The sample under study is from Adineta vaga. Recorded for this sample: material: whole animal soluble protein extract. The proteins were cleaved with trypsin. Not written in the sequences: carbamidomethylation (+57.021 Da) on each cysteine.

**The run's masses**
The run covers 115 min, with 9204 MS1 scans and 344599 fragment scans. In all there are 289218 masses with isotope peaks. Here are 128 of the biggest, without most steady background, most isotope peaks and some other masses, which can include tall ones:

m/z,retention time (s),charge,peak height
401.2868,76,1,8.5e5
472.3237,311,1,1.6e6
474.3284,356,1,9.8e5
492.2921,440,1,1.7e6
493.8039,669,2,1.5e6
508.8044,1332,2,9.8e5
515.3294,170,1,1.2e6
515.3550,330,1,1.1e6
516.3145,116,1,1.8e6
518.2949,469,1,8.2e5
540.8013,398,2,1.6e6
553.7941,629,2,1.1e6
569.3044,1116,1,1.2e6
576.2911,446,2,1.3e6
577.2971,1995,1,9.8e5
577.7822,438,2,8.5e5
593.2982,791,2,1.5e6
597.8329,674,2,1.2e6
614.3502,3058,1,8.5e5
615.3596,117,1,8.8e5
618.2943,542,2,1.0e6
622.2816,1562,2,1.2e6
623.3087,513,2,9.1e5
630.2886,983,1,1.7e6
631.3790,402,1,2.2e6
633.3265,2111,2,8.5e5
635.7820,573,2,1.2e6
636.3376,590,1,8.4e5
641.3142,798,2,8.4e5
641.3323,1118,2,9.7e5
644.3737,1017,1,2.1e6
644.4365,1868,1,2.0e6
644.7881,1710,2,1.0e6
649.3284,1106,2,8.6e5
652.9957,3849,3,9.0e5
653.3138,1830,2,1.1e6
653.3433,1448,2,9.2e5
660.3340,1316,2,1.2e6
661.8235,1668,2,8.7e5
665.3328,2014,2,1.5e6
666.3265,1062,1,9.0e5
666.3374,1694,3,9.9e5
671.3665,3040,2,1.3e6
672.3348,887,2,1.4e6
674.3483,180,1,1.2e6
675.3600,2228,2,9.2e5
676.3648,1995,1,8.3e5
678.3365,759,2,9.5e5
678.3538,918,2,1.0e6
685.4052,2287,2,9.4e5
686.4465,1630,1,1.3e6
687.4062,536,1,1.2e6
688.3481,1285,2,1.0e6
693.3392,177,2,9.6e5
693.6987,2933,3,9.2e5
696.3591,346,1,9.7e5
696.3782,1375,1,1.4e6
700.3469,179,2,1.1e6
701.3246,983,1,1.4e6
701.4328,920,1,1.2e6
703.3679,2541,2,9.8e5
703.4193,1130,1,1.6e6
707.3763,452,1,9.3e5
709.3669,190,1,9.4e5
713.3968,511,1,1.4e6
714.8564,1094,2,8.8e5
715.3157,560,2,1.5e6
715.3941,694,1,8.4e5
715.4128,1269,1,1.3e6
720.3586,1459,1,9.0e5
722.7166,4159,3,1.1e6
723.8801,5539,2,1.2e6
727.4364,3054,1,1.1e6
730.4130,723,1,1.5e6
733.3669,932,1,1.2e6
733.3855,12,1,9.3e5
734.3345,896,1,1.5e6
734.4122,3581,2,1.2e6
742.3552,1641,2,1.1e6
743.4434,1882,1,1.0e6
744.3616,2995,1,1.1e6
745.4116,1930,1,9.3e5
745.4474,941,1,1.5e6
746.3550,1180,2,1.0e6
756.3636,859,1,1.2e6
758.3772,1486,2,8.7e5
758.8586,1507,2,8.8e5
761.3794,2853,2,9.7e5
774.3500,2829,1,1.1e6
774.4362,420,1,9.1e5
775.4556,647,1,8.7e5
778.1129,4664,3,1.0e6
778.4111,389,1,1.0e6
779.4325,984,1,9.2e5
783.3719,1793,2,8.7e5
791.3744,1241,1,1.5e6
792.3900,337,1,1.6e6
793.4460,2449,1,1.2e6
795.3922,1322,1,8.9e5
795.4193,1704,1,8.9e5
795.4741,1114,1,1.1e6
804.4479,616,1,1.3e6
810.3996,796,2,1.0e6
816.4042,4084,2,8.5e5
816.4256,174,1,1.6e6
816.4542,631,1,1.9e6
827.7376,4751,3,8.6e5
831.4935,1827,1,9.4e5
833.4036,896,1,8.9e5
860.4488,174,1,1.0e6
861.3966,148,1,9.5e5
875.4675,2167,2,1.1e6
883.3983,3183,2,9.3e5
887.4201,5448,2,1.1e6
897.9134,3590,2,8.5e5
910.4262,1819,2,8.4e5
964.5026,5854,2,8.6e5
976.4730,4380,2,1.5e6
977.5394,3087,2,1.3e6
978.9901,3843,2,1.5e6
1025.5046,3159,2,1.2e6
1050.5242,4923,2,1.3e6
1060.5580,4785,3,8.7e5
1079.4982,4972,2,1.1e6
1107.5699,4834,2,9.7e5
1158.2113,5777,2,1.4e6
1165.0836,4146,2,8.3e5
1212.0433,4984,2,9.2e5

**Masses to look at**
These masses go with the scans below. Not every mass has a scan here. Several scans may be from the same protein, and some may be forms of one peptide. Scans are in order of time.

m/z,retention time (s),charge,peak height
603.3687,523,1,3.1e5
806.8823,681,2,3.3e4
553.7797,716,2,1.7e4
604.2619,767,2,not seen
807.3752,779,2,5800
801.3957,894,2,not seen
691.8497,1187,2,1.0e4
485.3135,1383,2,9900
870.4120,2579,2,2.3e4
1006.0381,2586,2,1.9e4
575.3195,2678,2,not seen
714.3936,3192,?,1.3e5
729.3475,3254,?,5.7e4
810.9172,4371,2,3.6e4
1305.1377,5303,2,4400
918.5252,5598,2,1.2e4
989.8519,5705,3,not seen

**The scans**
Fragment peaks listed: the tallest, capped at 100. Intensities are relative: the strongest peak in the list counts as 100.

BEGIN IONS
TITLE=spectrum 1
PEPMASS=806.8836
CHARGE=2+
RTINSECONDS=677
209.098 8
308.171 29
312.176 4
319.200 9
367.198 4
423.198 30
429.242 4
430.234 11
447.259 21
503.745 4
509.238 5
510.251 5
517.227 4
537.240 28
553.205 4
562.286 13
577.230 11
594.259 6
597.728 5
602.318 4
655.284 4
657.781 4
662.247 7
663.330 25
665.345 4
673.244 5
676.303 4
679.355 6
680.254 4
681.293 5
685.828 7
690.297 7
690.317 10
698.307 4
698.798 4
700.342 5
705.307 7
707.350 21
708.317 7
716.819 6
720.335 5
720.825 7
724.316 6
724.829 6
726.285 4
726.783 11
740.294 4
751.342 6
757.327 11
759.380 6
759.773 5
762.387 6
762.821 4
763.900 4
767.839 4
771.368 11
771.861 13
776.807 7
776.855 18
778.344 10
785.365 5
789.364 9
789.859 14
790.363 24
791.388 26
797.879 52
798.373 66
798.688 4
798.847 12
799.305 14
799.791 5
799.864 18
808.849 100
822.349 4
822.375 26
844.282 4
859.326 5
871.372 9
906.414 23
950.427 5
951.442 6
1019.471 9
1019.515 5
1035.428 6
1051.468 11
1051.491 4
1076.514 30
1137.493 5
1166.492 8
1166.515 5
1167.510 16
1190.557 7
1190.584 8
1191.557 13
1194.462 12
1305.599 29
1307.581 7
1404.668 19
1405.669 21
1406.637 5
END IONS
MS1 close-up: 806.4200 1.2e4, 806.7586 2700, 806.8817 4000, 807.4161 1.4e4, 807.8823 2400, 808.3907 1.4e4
Annotated peaks:
y3 319.200
y4 447.259
y5 562.286
y6 663.330
y7 791.388
y8 906.414
y9 1019.515
y9^2+ 510.251
y10 1076.514
y11 1190.557
y12 1305.599
y13 1404.668
y14^2+ 771.368
b3 308.171
b4 423.198
b5 537.240
b6 594.259
b7 707.350
b8 822.375
b9 950.427
b10 1051.491
b11 1166.515
b13^2+ 698.307
y4-H2O 429.242
y4-NH3 430.234
b6-NH3 577.230
b7-NH3 690.317
b14-H2O^2+ 724.829
a7 679.355
precursor-H2O^2+ 797.879
precursor-NH3^2+ 798.373
y13 isotope 1405.669
Best candidate: AHVDNGIDQTDQTAK [0.99]

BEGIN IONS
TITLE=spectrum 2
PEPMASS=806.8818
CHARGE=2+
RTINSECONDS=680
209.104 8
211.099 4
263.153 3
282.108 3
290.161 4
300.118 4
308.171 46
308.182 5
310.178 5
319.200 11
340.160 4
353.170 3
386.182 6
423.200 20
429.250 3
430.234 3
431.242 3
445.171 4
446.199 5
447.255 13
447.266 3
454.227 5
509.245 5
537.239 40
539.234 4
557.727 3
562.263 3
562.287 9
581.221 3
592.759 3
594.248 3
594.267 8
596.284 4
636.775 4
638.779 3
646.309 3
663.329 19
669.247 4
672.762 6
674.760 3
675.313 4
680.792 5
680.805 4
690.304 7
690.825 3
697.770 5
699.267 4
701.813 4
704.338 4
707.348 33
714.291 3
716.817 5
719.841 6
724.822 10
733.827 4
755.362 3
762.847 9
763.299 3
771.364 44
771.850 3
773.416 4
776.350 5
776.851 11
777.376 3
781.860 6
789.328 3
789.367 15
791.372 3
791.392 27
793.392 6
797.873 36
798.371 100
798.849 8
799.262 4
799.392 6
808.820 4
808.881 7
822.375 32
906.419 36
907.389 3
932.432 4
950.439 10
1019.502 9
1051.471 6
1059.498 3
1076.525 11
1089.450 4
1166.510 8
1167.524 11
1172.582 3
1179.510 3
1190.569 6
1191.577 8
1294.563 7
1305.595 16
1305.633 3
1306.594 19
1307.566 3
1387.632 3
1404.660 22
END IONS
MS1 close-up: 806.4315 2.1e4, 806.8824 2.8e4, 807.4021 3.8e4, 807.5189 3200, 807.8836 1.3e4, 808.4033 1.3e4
The same precursor as scan 1 and at about the same time. Recurring here: scan 1's y7, y8, y9, y10, y11, y12, y13 and y14^2+.
Annotated peaks:
y3 319.200
y4 447.255
y5 562.287
y6 663.329
y7 791.392
y8 906.419
y9 1019.502
y10 1076.525
y11 1190.569
y12 1305.595
y13 1404.660
y14^2+ 771.364
b2 209.104
b3 308.171
b4 423.200
b5 537.239
b6 594.267
b7 707.348
b8 822.375
b9 950.439
b10 1051.471
b11 1166.510
b12 1294.563
b14^2+ 733.827
y4-H2O 429.250
y4-NH3 430.234
y6-NH3 646.309
y10-NH3 1059.498
y13-NH3 1387.632
y14-NH3^2+ 762.847
b3-H2O 290.161
b9-H2O 932.432
b12-H2O^2+ 638.779
b14-H2O^2+ 724.822
a5 509.245
precursor-H2O^2+ 797.873
precursor-NH3^2+ 798.371
y11 isotope 1191.577
y12 isotope 1306.594
Best candidate: AHVDNGIDQTDQTAK [0.99]

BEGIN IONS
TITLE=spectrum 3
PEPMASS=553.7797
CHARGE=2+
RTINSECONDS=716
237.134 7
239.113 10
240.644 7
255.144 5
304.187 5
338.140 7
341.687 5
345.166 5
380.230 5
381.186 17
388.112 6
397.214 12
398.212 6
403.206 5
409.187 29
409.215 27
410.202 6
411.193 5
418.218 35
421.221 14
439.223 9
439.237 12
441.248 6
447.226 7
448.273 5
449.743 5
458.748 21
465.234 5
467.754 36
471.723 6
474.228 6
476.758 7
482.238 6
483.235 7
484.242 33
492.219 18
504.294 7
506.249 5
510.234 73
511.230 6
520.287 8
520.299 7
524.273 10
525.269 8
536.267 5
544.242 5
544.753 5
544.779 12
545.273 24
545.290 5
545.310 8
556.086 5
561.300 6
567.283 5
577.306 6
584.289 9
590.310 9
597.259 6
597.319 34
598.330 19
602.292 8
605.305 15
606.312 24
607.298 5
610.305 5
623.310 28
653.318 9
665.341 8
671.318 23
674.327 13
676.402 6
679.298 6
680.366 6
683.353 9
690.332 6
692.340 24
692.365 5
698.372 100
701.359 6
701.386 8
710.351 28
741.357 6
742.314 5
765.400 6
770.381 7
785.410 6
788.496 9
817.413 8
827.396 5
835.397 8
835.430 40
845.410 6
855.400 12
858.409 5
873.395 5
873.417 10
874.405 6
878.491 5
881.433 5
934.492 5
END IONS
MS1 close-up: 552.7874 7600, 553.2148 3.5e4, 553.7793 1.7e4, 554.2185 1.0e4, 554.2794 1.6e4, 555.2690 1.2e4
Annotated peaks:
y3 397.214
y4 484.242
y5 597.319
y6 698.372
y7 835.430
y7^2+ 418.218
y8 934.492
y8^2+ 467.754
y9^2+ 525.269
b4 409.187
b5 510.234
b6 623.310
b7 710.351
b8 873.417
y6-H2O 680.366
y7-H2O 817.413
y7-H2O^2+ 409.215
y8-H2O^2+ 458.748
b5-H2O 492.219
b6-H2O 605.305
b7-H2O 692.340
b8-H2O 855.400
b9-H2O^2+ 471.723
a4 381.186
a5 482.238
precursor-H2O^2+ 544.779
precursor-NH3^2+ 545.273
internal VH 237.134
internal HT 239.113
internal TLSY 465.234
Best candidate: GDVHTLSYSK [0.99]

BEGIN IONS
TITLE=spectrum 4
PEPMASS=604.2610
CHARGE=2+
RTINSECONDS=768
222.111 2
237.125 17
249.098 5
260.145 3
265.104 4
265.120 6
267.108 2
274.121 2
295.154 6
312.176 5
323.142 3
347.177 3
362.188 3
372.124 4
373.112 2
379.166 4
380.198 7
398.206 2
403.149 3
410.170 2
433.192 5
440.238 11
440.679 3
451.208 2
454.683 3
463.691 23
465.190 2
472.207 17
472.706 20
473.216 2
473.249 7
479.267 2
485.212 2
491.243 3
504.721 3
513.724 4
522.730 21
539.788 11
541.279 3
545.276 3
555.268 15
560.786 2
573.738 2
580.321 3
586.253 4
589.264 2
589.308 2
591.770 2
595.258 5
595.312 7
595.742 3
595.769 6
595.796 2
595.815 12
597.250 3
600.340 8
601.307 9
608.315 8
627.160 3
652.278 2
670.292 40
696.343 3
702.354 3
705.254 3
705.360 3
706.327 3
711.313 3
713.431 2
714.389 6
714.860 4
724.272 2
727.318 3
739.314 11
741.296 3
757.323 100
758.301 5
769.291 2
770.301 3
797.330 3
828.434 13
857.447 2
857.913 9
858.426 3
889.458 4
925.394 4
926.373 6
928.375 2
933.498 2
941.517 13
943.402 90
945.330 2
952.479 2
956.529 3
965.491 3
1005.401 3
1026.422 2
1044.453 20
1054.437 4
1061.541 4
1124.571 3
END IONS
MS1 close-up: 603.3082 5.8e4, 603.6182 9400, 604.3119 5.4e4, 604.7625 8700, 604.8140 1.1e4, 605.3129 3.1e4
Annotated peaks:
y2 312.176
y3 440.238
y4 555.268
y5 670.292
y6 757.323
y6^2+ 379.166
y7 943.402
y7^2+ 472.207
y8 1044.453
y8^2+ 522.730
b2 265.120
y2-NH3 295.154
y5-H2O 652.278
y6-H2O 739.314
y7-H2O 925.394
y7-NH3 926.373
y7-NH3^2+ 463.691
y8-H2O^2+ 513.724
b3-H2O 433.192
a2 237.125
precursor-H2O^2+ 595.258
precursor-NH3^2+ 595.742
internal WS 274.121
Best candidate: YTWSDDQHR [0.99]
Looks chimeric with: EHLNIQGSGPR (2+), giving b2 267.108, y5 473.249, y6 601.307, y7 714.389, y8 828.434, y9 941.517

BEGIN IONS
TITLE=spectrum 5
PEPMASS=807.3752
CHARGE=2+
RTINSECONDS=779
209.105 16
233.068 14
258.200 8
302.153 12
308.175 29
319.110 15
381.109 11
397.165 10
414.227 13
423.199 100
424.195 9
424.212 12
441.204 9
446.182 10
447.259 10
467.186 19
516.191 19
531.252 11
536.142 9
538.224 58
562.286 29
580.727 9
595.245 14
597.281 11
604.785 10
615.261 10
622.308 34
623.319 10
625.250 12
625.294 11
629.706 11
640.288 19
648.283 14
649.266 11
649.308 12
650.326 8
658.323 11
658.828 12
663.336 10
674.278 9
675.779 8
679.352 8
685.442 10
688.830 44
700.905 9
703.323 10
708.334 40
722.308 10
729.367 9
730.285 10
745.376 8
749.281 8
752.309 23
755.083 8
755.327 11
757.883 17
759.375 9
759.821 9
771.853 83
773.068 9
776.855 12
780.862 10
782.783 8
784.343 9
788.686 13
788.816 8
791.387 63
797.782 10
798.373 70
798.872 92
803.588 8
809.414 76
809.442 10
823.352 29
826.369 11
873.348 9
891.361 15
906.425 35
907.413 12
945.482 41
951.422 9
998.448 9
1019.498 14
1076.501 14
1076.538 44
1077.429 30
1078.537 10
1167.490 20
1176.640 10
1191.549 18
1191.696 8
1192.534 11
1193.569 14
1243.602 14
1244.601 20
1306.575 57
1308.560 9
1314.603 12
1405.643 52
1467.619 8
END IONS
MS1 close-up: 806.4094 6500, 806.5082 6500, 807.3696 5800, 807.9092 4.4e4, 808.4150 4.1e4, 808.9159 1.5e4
Against scan 1, the neutral mass is about 0.98 Da heavier. Recurring here: scan 1's b4, y4, y5, y6, y7, y8, y9 and y10. Moved by the same mass: that scan's b5 to 538.224, b6 to 595.245, b7 to 708.334, b8 to 823.352, b9 to 951.422.
Annotated peaks:
y4 447.259
y5 562.286
y6 663.336
y7 791.387
y8 906.425
y9 1019.498
y10 1076.538
y11 1191.549
y12 1306.575
y13 1405.643
y13^2+ 703.323
y14^2+ 771.853
b2 209.105
b3 308.175
b4 423.199
b5 538.224
b6 595.245
b7 708.334
b8 823.352
b9 951.422
b11 1167.490
b12^2+ 648.283
b14 1467.619
precursor-H2O^2+ 798.373
precursor-NH3^2+ 798.872
internal HVDN(deam) 467.186
Best candidate: AHVDN(deam)GIDQTDQTAK [0.99]

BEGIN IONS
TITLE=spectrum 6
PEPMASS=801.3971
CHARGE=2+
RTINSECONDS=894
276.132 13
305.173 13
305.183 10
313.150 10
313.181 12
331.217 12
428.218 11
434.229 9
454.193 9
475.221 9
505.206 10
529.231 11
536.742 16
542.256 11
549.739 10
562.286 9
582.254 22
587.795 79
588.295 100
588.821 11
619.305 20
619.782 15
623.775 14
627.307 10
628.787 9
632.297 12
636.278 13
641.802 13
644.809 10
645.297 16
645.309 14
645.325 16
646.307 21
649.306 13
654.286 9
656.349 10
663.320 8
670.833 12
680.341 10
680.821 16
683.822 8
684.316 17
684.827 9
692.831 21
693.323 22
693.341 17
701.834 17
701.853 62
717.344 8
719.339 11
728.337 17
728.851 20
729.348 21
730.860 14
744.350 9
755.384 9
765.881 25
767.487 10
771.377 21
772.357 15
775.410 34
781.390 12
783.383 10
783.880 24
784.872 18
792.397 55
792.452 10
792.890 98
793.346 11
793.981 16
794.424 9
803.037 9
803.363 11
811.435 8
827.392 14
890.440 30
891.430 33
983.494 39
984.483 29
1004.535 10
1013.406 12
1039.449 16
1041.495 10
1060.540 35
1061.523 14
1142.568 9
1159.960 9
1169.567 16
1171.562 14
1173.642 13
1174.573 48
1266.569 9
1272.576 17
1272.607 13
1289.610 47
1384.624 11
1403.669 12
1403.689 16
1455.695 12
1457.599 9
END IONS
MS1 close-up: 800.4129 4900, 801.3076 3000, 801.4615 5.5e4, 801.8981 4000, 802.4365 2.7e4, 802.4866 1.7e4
Annotated peaks: none
Best candidate: unidentified

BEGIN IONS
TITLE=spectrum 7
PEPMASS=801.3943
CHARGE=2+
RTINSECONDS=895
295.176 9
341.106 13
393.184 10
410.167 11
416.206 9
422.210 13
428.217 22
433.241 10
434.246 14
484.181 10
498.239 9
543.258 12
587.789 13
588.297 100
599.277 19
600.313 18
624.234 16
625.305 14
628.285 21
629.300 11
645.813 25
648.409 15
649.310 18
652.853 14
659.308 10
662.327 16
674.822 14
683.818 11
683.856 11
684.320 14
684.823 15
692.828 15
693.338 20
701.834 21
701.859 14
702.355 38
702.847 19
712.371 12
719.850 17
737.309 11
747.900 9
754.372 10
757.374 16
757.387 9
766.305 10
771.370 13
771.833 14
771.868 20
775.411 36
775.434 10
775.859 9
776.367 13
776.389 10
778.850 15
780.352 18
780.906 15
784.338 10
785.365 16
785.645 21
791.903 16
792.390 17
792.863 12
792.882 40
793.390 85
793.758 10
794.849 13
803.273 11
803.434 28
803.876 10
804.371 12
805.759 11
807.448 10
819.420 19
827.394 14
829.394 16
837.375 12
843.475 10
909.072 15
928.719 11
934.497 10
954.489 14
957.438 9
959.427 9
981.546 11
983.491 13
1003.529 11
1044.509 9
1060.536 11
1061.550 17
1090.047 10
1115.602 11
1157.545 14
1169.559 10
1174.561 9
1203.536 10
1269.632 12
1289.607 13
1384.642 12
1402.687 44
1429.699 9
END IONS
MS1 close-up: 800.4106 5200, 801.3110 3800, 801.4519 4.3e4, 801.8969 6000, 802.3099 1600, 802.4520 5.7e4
Annotated peaks:
y7 775.411
y9 1003.529
y10 1060.536
y11 1174.561
y11^2+ 587.789
y12 1289.607
y13 1402.687
y13^2+ 701.834
b4 428.217
b6 599.277
b7 712.371
b8 827.394
b12 1269.632
b13 1384.642
b13^2+ 692.828
y6-H2O 629.300
y7-H2O 757.387
y11-NH3 1157.545
y13-NH3^2+ 693.338
y14-NH3^2+ 757.374
b3-H2O 295.176
b10-NH3^2+ 498.239
b13-H2O^2+ 683.818
b13-NH3^2+ 684.320
precursor-H2O^2+ 792.390
precursor-NH3^2+ 792.882
b13-NH3^2+ isotope 684.823
Best candidate: AQIDNGIDKGEQS(fo)AK [0.40] or another sequence or form [0.60]

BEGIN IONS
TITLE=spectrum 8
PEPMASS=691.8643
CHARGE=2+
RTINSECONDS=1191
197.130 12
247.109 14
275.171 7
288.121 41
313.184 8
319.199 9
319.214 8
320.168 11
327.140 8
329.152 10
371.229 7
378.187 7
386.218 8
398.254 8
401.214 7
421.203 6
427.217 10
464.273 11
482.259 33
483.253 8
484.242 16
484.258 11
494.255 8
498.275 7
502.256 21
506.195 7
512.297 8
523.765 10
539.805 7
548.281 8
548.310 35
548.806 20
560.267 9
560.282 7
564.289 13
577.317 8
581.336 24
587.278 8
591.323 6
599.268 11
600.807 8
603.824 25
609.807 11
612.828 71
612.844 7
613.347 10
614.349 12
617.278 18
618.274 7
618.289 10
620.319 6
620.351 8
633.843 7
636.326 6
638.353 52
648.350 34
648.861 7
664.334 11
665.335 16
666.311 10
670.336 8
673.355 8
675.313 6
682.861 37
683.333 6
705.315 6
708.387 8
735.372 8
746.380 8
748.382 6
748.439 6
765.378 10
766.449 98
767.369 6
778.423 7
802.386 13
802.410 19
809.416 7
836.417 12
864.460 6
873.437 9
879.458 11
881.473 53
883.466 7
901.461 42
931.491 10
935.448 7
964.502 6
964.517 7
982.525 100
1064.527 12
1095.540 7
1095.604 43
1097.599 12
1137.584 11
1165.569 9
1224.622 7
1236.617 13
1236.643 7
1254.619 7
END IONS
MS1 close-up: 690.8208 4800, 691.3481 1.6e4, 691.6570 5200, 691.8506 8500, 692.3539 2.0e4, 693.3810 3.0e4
Annotated peaks:
y3 319.199
y4 482.259
y5 581.336
y6 638.353
y7 766.449
y8 881.473
y9 982.525
y10 1095.604
y10^2+ 548.310
y11^2+ 612.828
y12^2+ 648.350
b3 288.121
b5 502.256
b6 617.278
b8 802.386
b9 901.461
b10 1064.527
b11 1165.569
b12 1236.617
y6-H2O 620.351
y7-H2O 748.439
y8-NH3 864.460
y9-H2O 964.517
y9-NH3^2+ 483.253
y11-H2O^2+ 603.824
b5-H2O 484.242
b6-H2O 599.268
b9-H2O 883.466
b10-H2O^2+ 523.765
b12-H2O^2+ 609.807
a11 1137.584
precursor-H2O^2+ 682.861
Best candidate: SAELTDKGVYTAK [0.99]

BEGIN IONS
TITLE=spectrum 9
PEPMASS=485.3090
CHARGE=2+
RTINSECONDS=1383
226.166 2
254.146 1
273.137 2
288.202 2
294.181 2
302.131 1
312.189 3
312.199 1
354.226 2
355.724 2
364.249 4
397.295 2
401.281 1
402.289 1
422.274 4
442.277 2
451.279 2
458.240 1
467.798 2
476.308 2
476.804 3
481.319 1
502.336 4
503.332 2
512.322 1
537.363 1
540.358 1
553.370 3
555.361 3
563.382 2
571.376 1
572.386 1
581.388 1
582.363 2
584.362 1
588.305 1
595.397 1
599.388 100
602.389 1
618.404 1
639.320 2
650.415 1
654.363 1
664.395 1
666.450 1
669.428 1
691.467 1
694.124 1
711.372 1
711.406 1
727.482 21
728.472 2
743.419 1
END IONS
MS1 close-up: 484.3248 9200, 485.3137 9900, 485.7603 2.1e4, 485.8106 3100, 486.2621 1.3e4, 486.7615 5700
Annotated peaks:
y2 288.202
y3 401.281
y4 502.336
y5 599.388
y6 727.482
y6^2+ 364.249
y5-H2O 581.388
y5-NH3 582.363
b6-H2O 664.395
precursor-H2O^2+ 476.308
precursor-NH3^2+ 476.804
internal PTI-H2O 294.181
internal PTI 312.189
Best candidate: EIKPTIIR [0.85] or another sequence or form [0.15]

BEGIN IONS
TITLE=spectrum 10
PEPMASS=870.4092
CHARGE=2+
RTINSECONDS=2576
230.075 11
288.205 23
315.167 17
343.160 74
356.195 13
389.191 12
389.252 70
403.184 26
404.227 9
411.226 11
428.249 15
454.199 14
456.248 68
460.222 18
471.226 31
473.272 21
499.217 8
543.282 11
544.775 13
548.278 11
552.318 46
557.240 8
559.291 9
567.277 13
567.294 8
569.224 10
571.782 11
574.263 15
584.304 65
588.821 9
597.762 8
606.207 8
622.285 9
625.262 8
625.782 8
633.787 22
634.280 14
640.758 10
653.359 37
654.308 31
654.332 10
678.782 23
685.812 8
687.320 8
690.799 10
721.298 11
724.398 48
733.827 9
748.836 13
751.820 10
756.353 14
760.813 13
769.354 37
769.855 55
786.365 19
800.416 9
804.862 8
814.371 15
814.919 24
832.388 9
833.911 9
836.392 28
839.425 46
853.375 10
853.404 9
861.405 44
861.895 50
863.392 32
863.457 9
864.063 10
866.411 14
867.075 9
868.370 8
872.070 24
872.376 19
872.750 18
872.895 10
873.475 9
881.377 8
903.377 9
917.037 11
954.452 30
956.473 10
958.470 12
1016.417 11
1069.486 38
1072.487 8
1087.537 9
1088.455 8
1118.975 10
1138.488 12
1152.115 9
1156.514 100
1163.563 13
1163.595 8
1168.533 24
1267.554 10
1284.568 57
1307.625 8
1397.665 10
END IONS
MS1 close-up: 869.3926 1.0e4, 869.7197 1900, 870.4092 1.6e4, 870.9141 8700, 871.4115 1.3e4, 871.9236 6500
Annotated peaks: none
Best candidate: no confident match

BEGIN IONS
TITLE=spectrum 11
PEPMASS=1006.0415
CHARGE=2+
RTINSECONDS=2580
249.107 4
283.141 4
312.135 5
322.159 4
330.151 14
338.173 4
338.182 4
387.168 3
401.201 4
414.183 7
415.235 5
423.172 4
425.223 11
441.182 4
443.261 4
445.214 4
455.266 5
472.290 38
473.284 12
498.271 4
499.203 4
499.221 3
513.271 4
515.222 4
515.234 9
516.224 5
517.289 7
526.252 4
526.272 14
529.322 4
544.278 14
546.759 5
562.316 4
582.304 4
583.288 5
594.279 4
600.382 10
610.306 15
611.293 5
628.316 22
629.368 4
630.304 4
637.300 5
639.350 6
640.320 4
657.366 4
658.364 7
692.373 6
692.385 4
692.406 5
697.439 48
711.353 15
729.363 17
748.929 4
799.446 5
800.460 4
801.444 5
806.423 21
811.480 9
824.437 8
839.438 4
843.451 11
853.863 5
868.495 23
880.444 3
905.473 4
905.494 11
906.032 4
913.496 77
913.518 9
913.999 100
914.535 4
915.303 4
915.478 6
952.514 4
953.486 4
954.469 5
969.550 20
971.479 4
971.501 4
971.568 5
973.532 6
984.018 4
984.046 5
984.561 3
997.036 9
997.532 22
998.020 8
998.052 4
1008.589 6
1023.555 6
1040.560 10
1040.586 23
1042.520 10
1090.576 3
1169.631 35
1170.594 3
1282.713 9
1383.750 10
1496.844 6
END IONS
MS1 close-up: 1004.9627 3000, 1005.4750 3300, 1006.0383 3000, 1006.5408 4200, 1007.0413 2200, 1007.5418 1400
Annotated peaks:
y4 472.290
y5 600.382
y6 697.439
y7 811.480
y8 868.495
y9 969.550
y10 1040.586
y11 1169.631
y12 1282.713
y13 1383.750
y13^2+ 692.385
y14 1496.844
y14^2+ 748.929
y15^2+ 799.446
y17^2+ 913.496
b3 283.141
b4 414.183
b5 515.234
b6 628.316
b7 729.363
b9 971.479
b10 1042.520
y4-NH3 455.266
y9-NH3 952.514
y10-NH3 1023.555
b6-H2O 610.306
b6-NH3 611.293
b7-H2O 711.353
b8-H2O 824.437
b9-H2O 953.486
b9-NH3 954.469
precursor-H2O^2+ 997.036
precursor-NH3^2+ 997.532
internal PMT 330.151
internal PMTLT 544.278
internal PMTLTI 657.366
y17^2+ isotope 913.999
Best candidate: GQPMTLTIEATGNPKPTVR [0.99]

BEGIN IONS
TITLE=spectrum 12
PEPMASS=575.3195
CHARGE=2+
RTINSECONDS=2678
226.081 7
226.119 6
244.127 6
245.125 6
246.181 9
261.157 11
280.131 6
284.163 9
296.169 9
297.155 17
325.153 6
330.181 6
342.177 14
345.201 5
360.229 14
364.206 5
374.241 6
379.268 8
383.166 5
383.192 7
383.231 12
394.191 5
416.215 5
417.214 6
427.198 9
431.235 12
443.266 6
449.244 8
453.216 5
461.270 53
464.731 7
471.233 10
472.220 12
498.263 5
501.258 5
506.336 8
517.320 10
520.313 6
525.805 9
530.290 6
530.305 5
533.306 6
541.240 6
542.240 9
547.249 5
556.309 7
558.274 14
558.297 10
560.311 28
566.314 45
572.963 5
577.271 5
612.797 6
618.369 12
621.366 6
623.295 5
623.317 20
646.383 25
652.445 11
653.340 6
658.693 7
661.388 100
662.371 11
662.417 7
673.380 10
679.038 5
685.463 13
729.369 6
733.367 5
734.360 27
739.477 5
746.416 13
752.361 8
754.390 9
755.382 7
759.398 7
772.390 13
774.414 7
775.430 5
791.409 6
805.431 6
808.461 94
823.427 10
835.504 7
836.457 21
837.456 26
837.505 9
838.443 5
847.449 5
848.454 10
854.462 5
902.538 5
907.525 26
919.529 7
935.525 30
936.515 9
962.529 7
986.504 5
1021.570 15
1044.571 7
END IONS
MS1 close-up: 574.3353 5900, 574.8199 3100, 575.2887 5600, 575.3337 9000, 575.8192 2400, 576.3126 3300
Annotated peaks:
y2 261.157
y3 360.229
y4 461.270
y6 661.388
y7 808.461
y8 907.525
y9 1021.570
b3 342.177
y2-NH3 244.127
y4-H2O 443.266
b2-NH3 226.081
b3-NH3 325.153
b4-H2O 471.233
b4-NH3 472.220
b5-H2O 558.274
b7-H2O 772.390
b9-NH3 986.504
precursor-H2O^2+ 566.314
Best candidate: QNVFSLTVNK [0.98]

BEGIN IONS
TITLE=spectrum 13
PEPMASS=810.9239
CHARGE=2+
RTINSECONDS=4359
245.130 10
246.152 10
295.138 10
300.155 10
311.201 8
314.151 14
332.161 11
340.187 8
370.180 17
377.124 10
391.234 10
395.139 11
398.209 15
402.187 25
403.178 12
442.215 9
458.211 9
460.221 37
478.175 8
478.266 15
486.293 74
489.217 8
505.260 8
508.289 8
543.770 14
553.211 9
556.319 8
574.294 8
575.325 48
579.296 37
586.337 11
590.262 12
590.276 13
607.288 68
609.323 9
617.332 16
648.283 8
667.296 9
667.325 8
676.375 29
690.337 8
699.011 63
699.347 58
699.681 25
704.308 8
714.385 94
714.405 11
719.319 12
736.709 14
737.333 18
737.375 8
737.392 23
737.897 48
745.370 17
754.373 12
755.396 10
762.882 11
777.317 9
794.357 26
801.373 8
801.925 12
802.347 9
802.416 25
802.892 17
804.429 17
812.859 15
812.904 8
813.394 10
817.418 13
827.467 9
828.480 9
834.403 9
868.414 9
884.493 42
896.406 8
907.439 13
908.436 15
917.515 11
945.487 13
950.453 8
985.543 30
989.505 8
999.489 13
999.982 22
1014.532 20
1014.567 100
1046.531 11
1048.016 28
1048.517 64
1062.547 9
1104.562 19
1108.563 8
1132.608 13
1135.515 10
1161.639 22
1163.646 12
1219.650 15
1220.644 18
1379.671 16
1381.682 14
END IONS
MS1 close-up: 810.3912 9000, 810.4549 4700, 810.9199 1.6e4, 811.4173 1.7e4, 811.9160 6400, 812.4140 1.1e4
Annotated peaks:
y4 486.293
y5 617.332
y6 714.385
y7 827.467
y8 884.493
y9 985.543
y10 1132.608
y11 1219.650
y12 1379.671
y12^2+ 690.337
y13^2+ 754.373
b3 402.187
b4 489.217
b6 737.333
b7 794.357
b8 907.439
b10 1135.515
y13-H2O^2+ 745.370
b6-H2O 719.319
b7-NH3 777.317
internal PEL 340.187
internal CSF 395.139
y11 isotope 1220.644
Best candidate: LQCSFTGLPMPELK [0.90]

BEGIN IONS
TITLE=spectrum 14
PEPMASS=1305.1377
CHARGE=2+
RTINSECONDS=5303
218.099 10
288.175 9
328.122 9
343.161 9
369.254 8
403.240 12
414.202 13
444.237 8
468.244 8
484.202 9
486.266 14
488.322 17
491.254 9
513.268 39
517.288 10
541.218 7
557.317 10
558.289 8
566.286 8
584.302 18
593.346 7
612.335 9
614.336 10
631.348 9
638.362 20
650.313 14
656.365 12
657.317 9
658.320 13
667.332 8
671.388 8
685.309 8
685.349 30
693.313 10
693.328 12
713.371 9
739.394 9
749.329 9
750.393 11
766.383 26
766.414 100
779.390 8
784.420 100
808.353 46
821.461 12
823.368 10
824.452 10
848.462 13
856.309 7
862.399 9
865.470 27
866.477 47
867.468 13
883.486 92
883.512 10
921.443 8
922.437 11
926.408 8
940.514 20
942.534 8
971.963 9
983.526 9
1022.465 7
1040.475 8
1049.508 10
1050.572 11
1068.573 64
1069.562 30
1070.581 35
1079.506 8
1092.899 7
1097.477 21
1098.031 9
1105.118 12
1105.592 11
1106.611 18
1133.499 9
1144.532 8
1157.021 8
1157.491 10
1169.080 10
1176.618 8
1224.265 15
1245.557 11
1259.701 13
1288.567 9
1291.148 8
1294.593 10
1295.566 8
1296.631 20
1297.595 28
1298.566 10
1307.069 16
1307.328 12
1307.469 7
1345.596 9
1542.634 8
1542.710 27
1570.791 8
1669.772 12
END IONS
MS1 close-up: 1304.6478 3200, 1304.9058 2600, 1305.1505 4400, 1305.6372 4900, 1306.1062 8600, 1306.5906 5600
Annotated peaks:
y9 1097.477
y11 1345.596
y14 1669.772
b4 414.202
b5 513.268
b6 584.302
b7 685.349
b8 784.420
b9 883.486
b10 940.514
b11 1068.573
b6-H2O 566.286
b7-H2O 667.332
b8-H2O 766.414
b9-H2O 865.470
b9-NH3 866.477
b11-H2O 1050.572
precursor-NH3^2+ 1296.631
Best candidate: NLADVATVVGQPVTFSCECFGLPK [0.80] or another sequence or form [0.20]

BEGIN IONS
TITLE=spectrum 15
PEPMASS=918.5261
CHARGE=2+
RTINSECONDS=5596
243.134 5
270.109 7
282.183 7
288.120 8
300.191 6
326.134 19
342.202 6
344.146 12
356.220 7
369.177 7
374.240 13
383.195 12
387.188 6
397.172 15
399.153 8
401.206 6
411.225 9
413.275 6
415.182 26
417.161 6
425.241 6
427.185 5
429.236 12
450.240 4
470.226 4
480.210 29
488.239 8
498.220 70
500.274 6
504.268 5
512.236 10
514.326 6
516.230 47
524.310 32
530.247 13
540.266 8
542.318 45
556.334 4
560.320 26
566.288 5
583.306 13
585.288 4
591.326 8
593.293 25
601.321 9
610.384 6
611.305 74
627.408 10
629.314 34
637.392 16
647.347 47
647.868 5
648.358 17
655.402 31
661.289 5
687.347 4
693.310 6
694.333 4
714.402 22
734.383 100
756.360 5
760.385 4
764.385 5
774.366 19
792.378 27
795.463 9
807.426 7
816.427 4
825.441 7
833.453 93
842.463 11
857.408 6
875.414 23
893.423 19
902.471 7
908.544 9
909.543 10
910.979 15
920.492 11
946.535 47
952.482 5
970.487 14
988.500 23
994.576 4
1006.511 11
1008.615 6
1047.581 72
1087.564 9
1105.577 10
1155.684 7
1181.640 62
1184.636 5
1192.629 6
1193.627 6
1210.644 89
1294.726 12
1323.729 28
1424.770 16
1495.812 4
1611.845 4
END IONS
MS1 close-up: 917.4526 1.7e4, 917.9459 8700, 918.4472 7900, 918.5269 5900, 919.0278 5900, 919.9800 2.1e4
Annotated peaks:
y4 504.268
y6 714.402
y7 842.463
y10 1181.640
y10^2+ 591.326
y11 1294.726
y11^2+ 647.868
b3 300.191
b4 413.275
b5 542.318
b6 655.402
b9 994.576
y7-NH3 825.441
b3-H2O 282.183
b5-H2O 524.310
b6-H2O 637.392
a5 514.326
a6 627.408
Best candidate: LSVLELPEIQPLLEDK [0.90]

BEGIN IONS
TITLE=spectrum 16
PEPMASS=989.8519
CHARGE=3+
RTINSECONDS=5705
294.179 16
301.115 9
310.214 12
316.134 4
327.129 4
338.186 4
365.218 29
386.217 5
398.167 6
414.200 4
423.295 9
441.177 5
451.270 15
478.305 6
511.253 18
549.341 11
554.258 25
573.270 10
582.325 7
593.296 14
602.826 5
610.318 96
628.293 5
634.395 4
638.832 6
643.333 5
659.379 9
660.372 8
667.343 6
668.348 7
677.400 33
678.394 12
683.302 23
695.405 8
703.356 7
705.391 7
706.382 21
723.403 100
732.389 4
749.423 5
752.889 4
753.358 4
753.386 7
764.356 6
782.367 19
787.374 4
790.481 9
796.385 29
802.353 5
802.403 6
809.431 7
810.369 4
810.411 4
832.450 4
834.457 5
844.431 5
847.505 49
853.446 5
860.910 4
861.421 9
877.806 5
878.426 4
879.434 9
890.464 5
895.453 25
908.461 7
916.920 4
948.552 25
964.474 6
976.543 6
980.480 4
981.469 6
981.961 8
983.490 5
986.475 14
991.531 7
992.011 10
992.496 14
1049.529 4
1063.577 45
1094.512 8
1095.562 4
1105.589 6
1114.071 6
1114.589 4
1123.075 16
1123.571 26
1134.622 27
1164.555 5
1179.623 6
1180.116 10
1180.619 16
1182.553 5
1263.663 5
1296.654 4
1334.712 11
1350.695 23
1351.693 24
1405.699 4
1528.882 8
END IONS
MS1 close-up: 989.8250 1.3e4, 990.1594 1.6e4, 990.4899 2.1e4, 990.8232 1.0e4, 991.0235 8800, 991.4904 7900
Annotated peaks:
y2 294.179
y3 365.218
y4 478.305
y5 549.341
y6 677.400
y21^2+ 1123.075
y22^2+ 1179.623
b3 301.115
b4 398.167
b5 511.253
b6 610.318
b7 723.403
y6-NH3 660.372
y21-H2O^2+ 1114.071
b6-NH3 593.296
b7-H2O 705.391
b7-NH3 706.382
a6 582.325
a7 695.405
internal PLV 310.214
internal PLVL 423.295
internal PLVLPN 634.395
y21^2+ isotope 1123.571
y22^2+ isotope 1180.116
y22^2+ 2nd isotope 1180.619
Best candidate: NGEPLVLPNENIEVISEADTGVQALAFK [0.90]

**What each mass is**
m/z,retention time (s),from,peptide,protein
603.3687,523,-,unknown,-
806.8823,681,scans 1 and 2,AHVDNGIDQTDQTAK,Ig-like domain-containing protein (A0A815Q749)
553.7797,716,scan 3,GDVHTLSYSK,Ig-like domain-containing protein (A0A815Q749)
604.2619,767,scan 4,YTWSDDQHR,Ig-like domain-containing protein (A0A815Q749)
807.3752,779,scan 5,AHVDN(deam)GIDQTDQTAK,Ig-like domain-containing protein (A0A815Q749)
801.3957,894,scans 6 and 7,AQIDNGIDKGEQS(fo)AK (only a guess),"Ig-like domain-containing protein (A0A815Q749), if the peptide is right"
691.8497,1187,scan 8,SAELTDKGVYTAK,Ig-like domain-containing protein (A0A815Q749)
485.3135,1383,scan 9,EIKPTIIR,Ig-like domain-containing protein (A0A815Q749)
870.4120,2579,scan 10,unknown,-
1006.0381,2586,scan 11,GQPMTLTIEATGNPKPTVR,Ig-like domain-containing protein (A0A815Q749)
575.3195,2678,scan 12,QNVFSLTVNK,Ig-like domain-containing protein (A0A815Q749)
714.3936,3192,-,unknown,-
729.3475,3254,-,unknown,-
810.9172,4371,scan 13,LQCSFTGLPMPELK,Ig-like domain-containing protein (A0A815Q749)
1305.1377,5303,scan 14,NLADVATVVGQPVTFSCECFGLPK (uncertain),"Ig-like domain-containing protein (A0A815Q749), if the peptide is right"
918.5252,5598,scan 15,LSVLELPEIQPLLEDK,Ig-like domain-containing protein (A0A815Q749)
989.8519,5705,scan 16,NGEPLVLPNENIEVISEADTGVQALAFK,Ig-like domain-containing protein (A0A815Q749)

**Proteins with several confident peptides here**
- Scans 1, 2, 3, 4, 5, 8, 9, 11, 12, 13, 15 and 16: 10 peptides of Ig-like domain-containing protein (EDS130_LOCUS40038, A0A815Q749, Adineta ricciae). These scans cover residues 13421-13430, 13790-13802, 14276-14290, 16101-16108, 16119-16137, 16385-16400, 16540-16549, 16600-16613, 16917-16925 and 17191-17218 of its 18656 residues. Scans 7 and 14 may belong here too.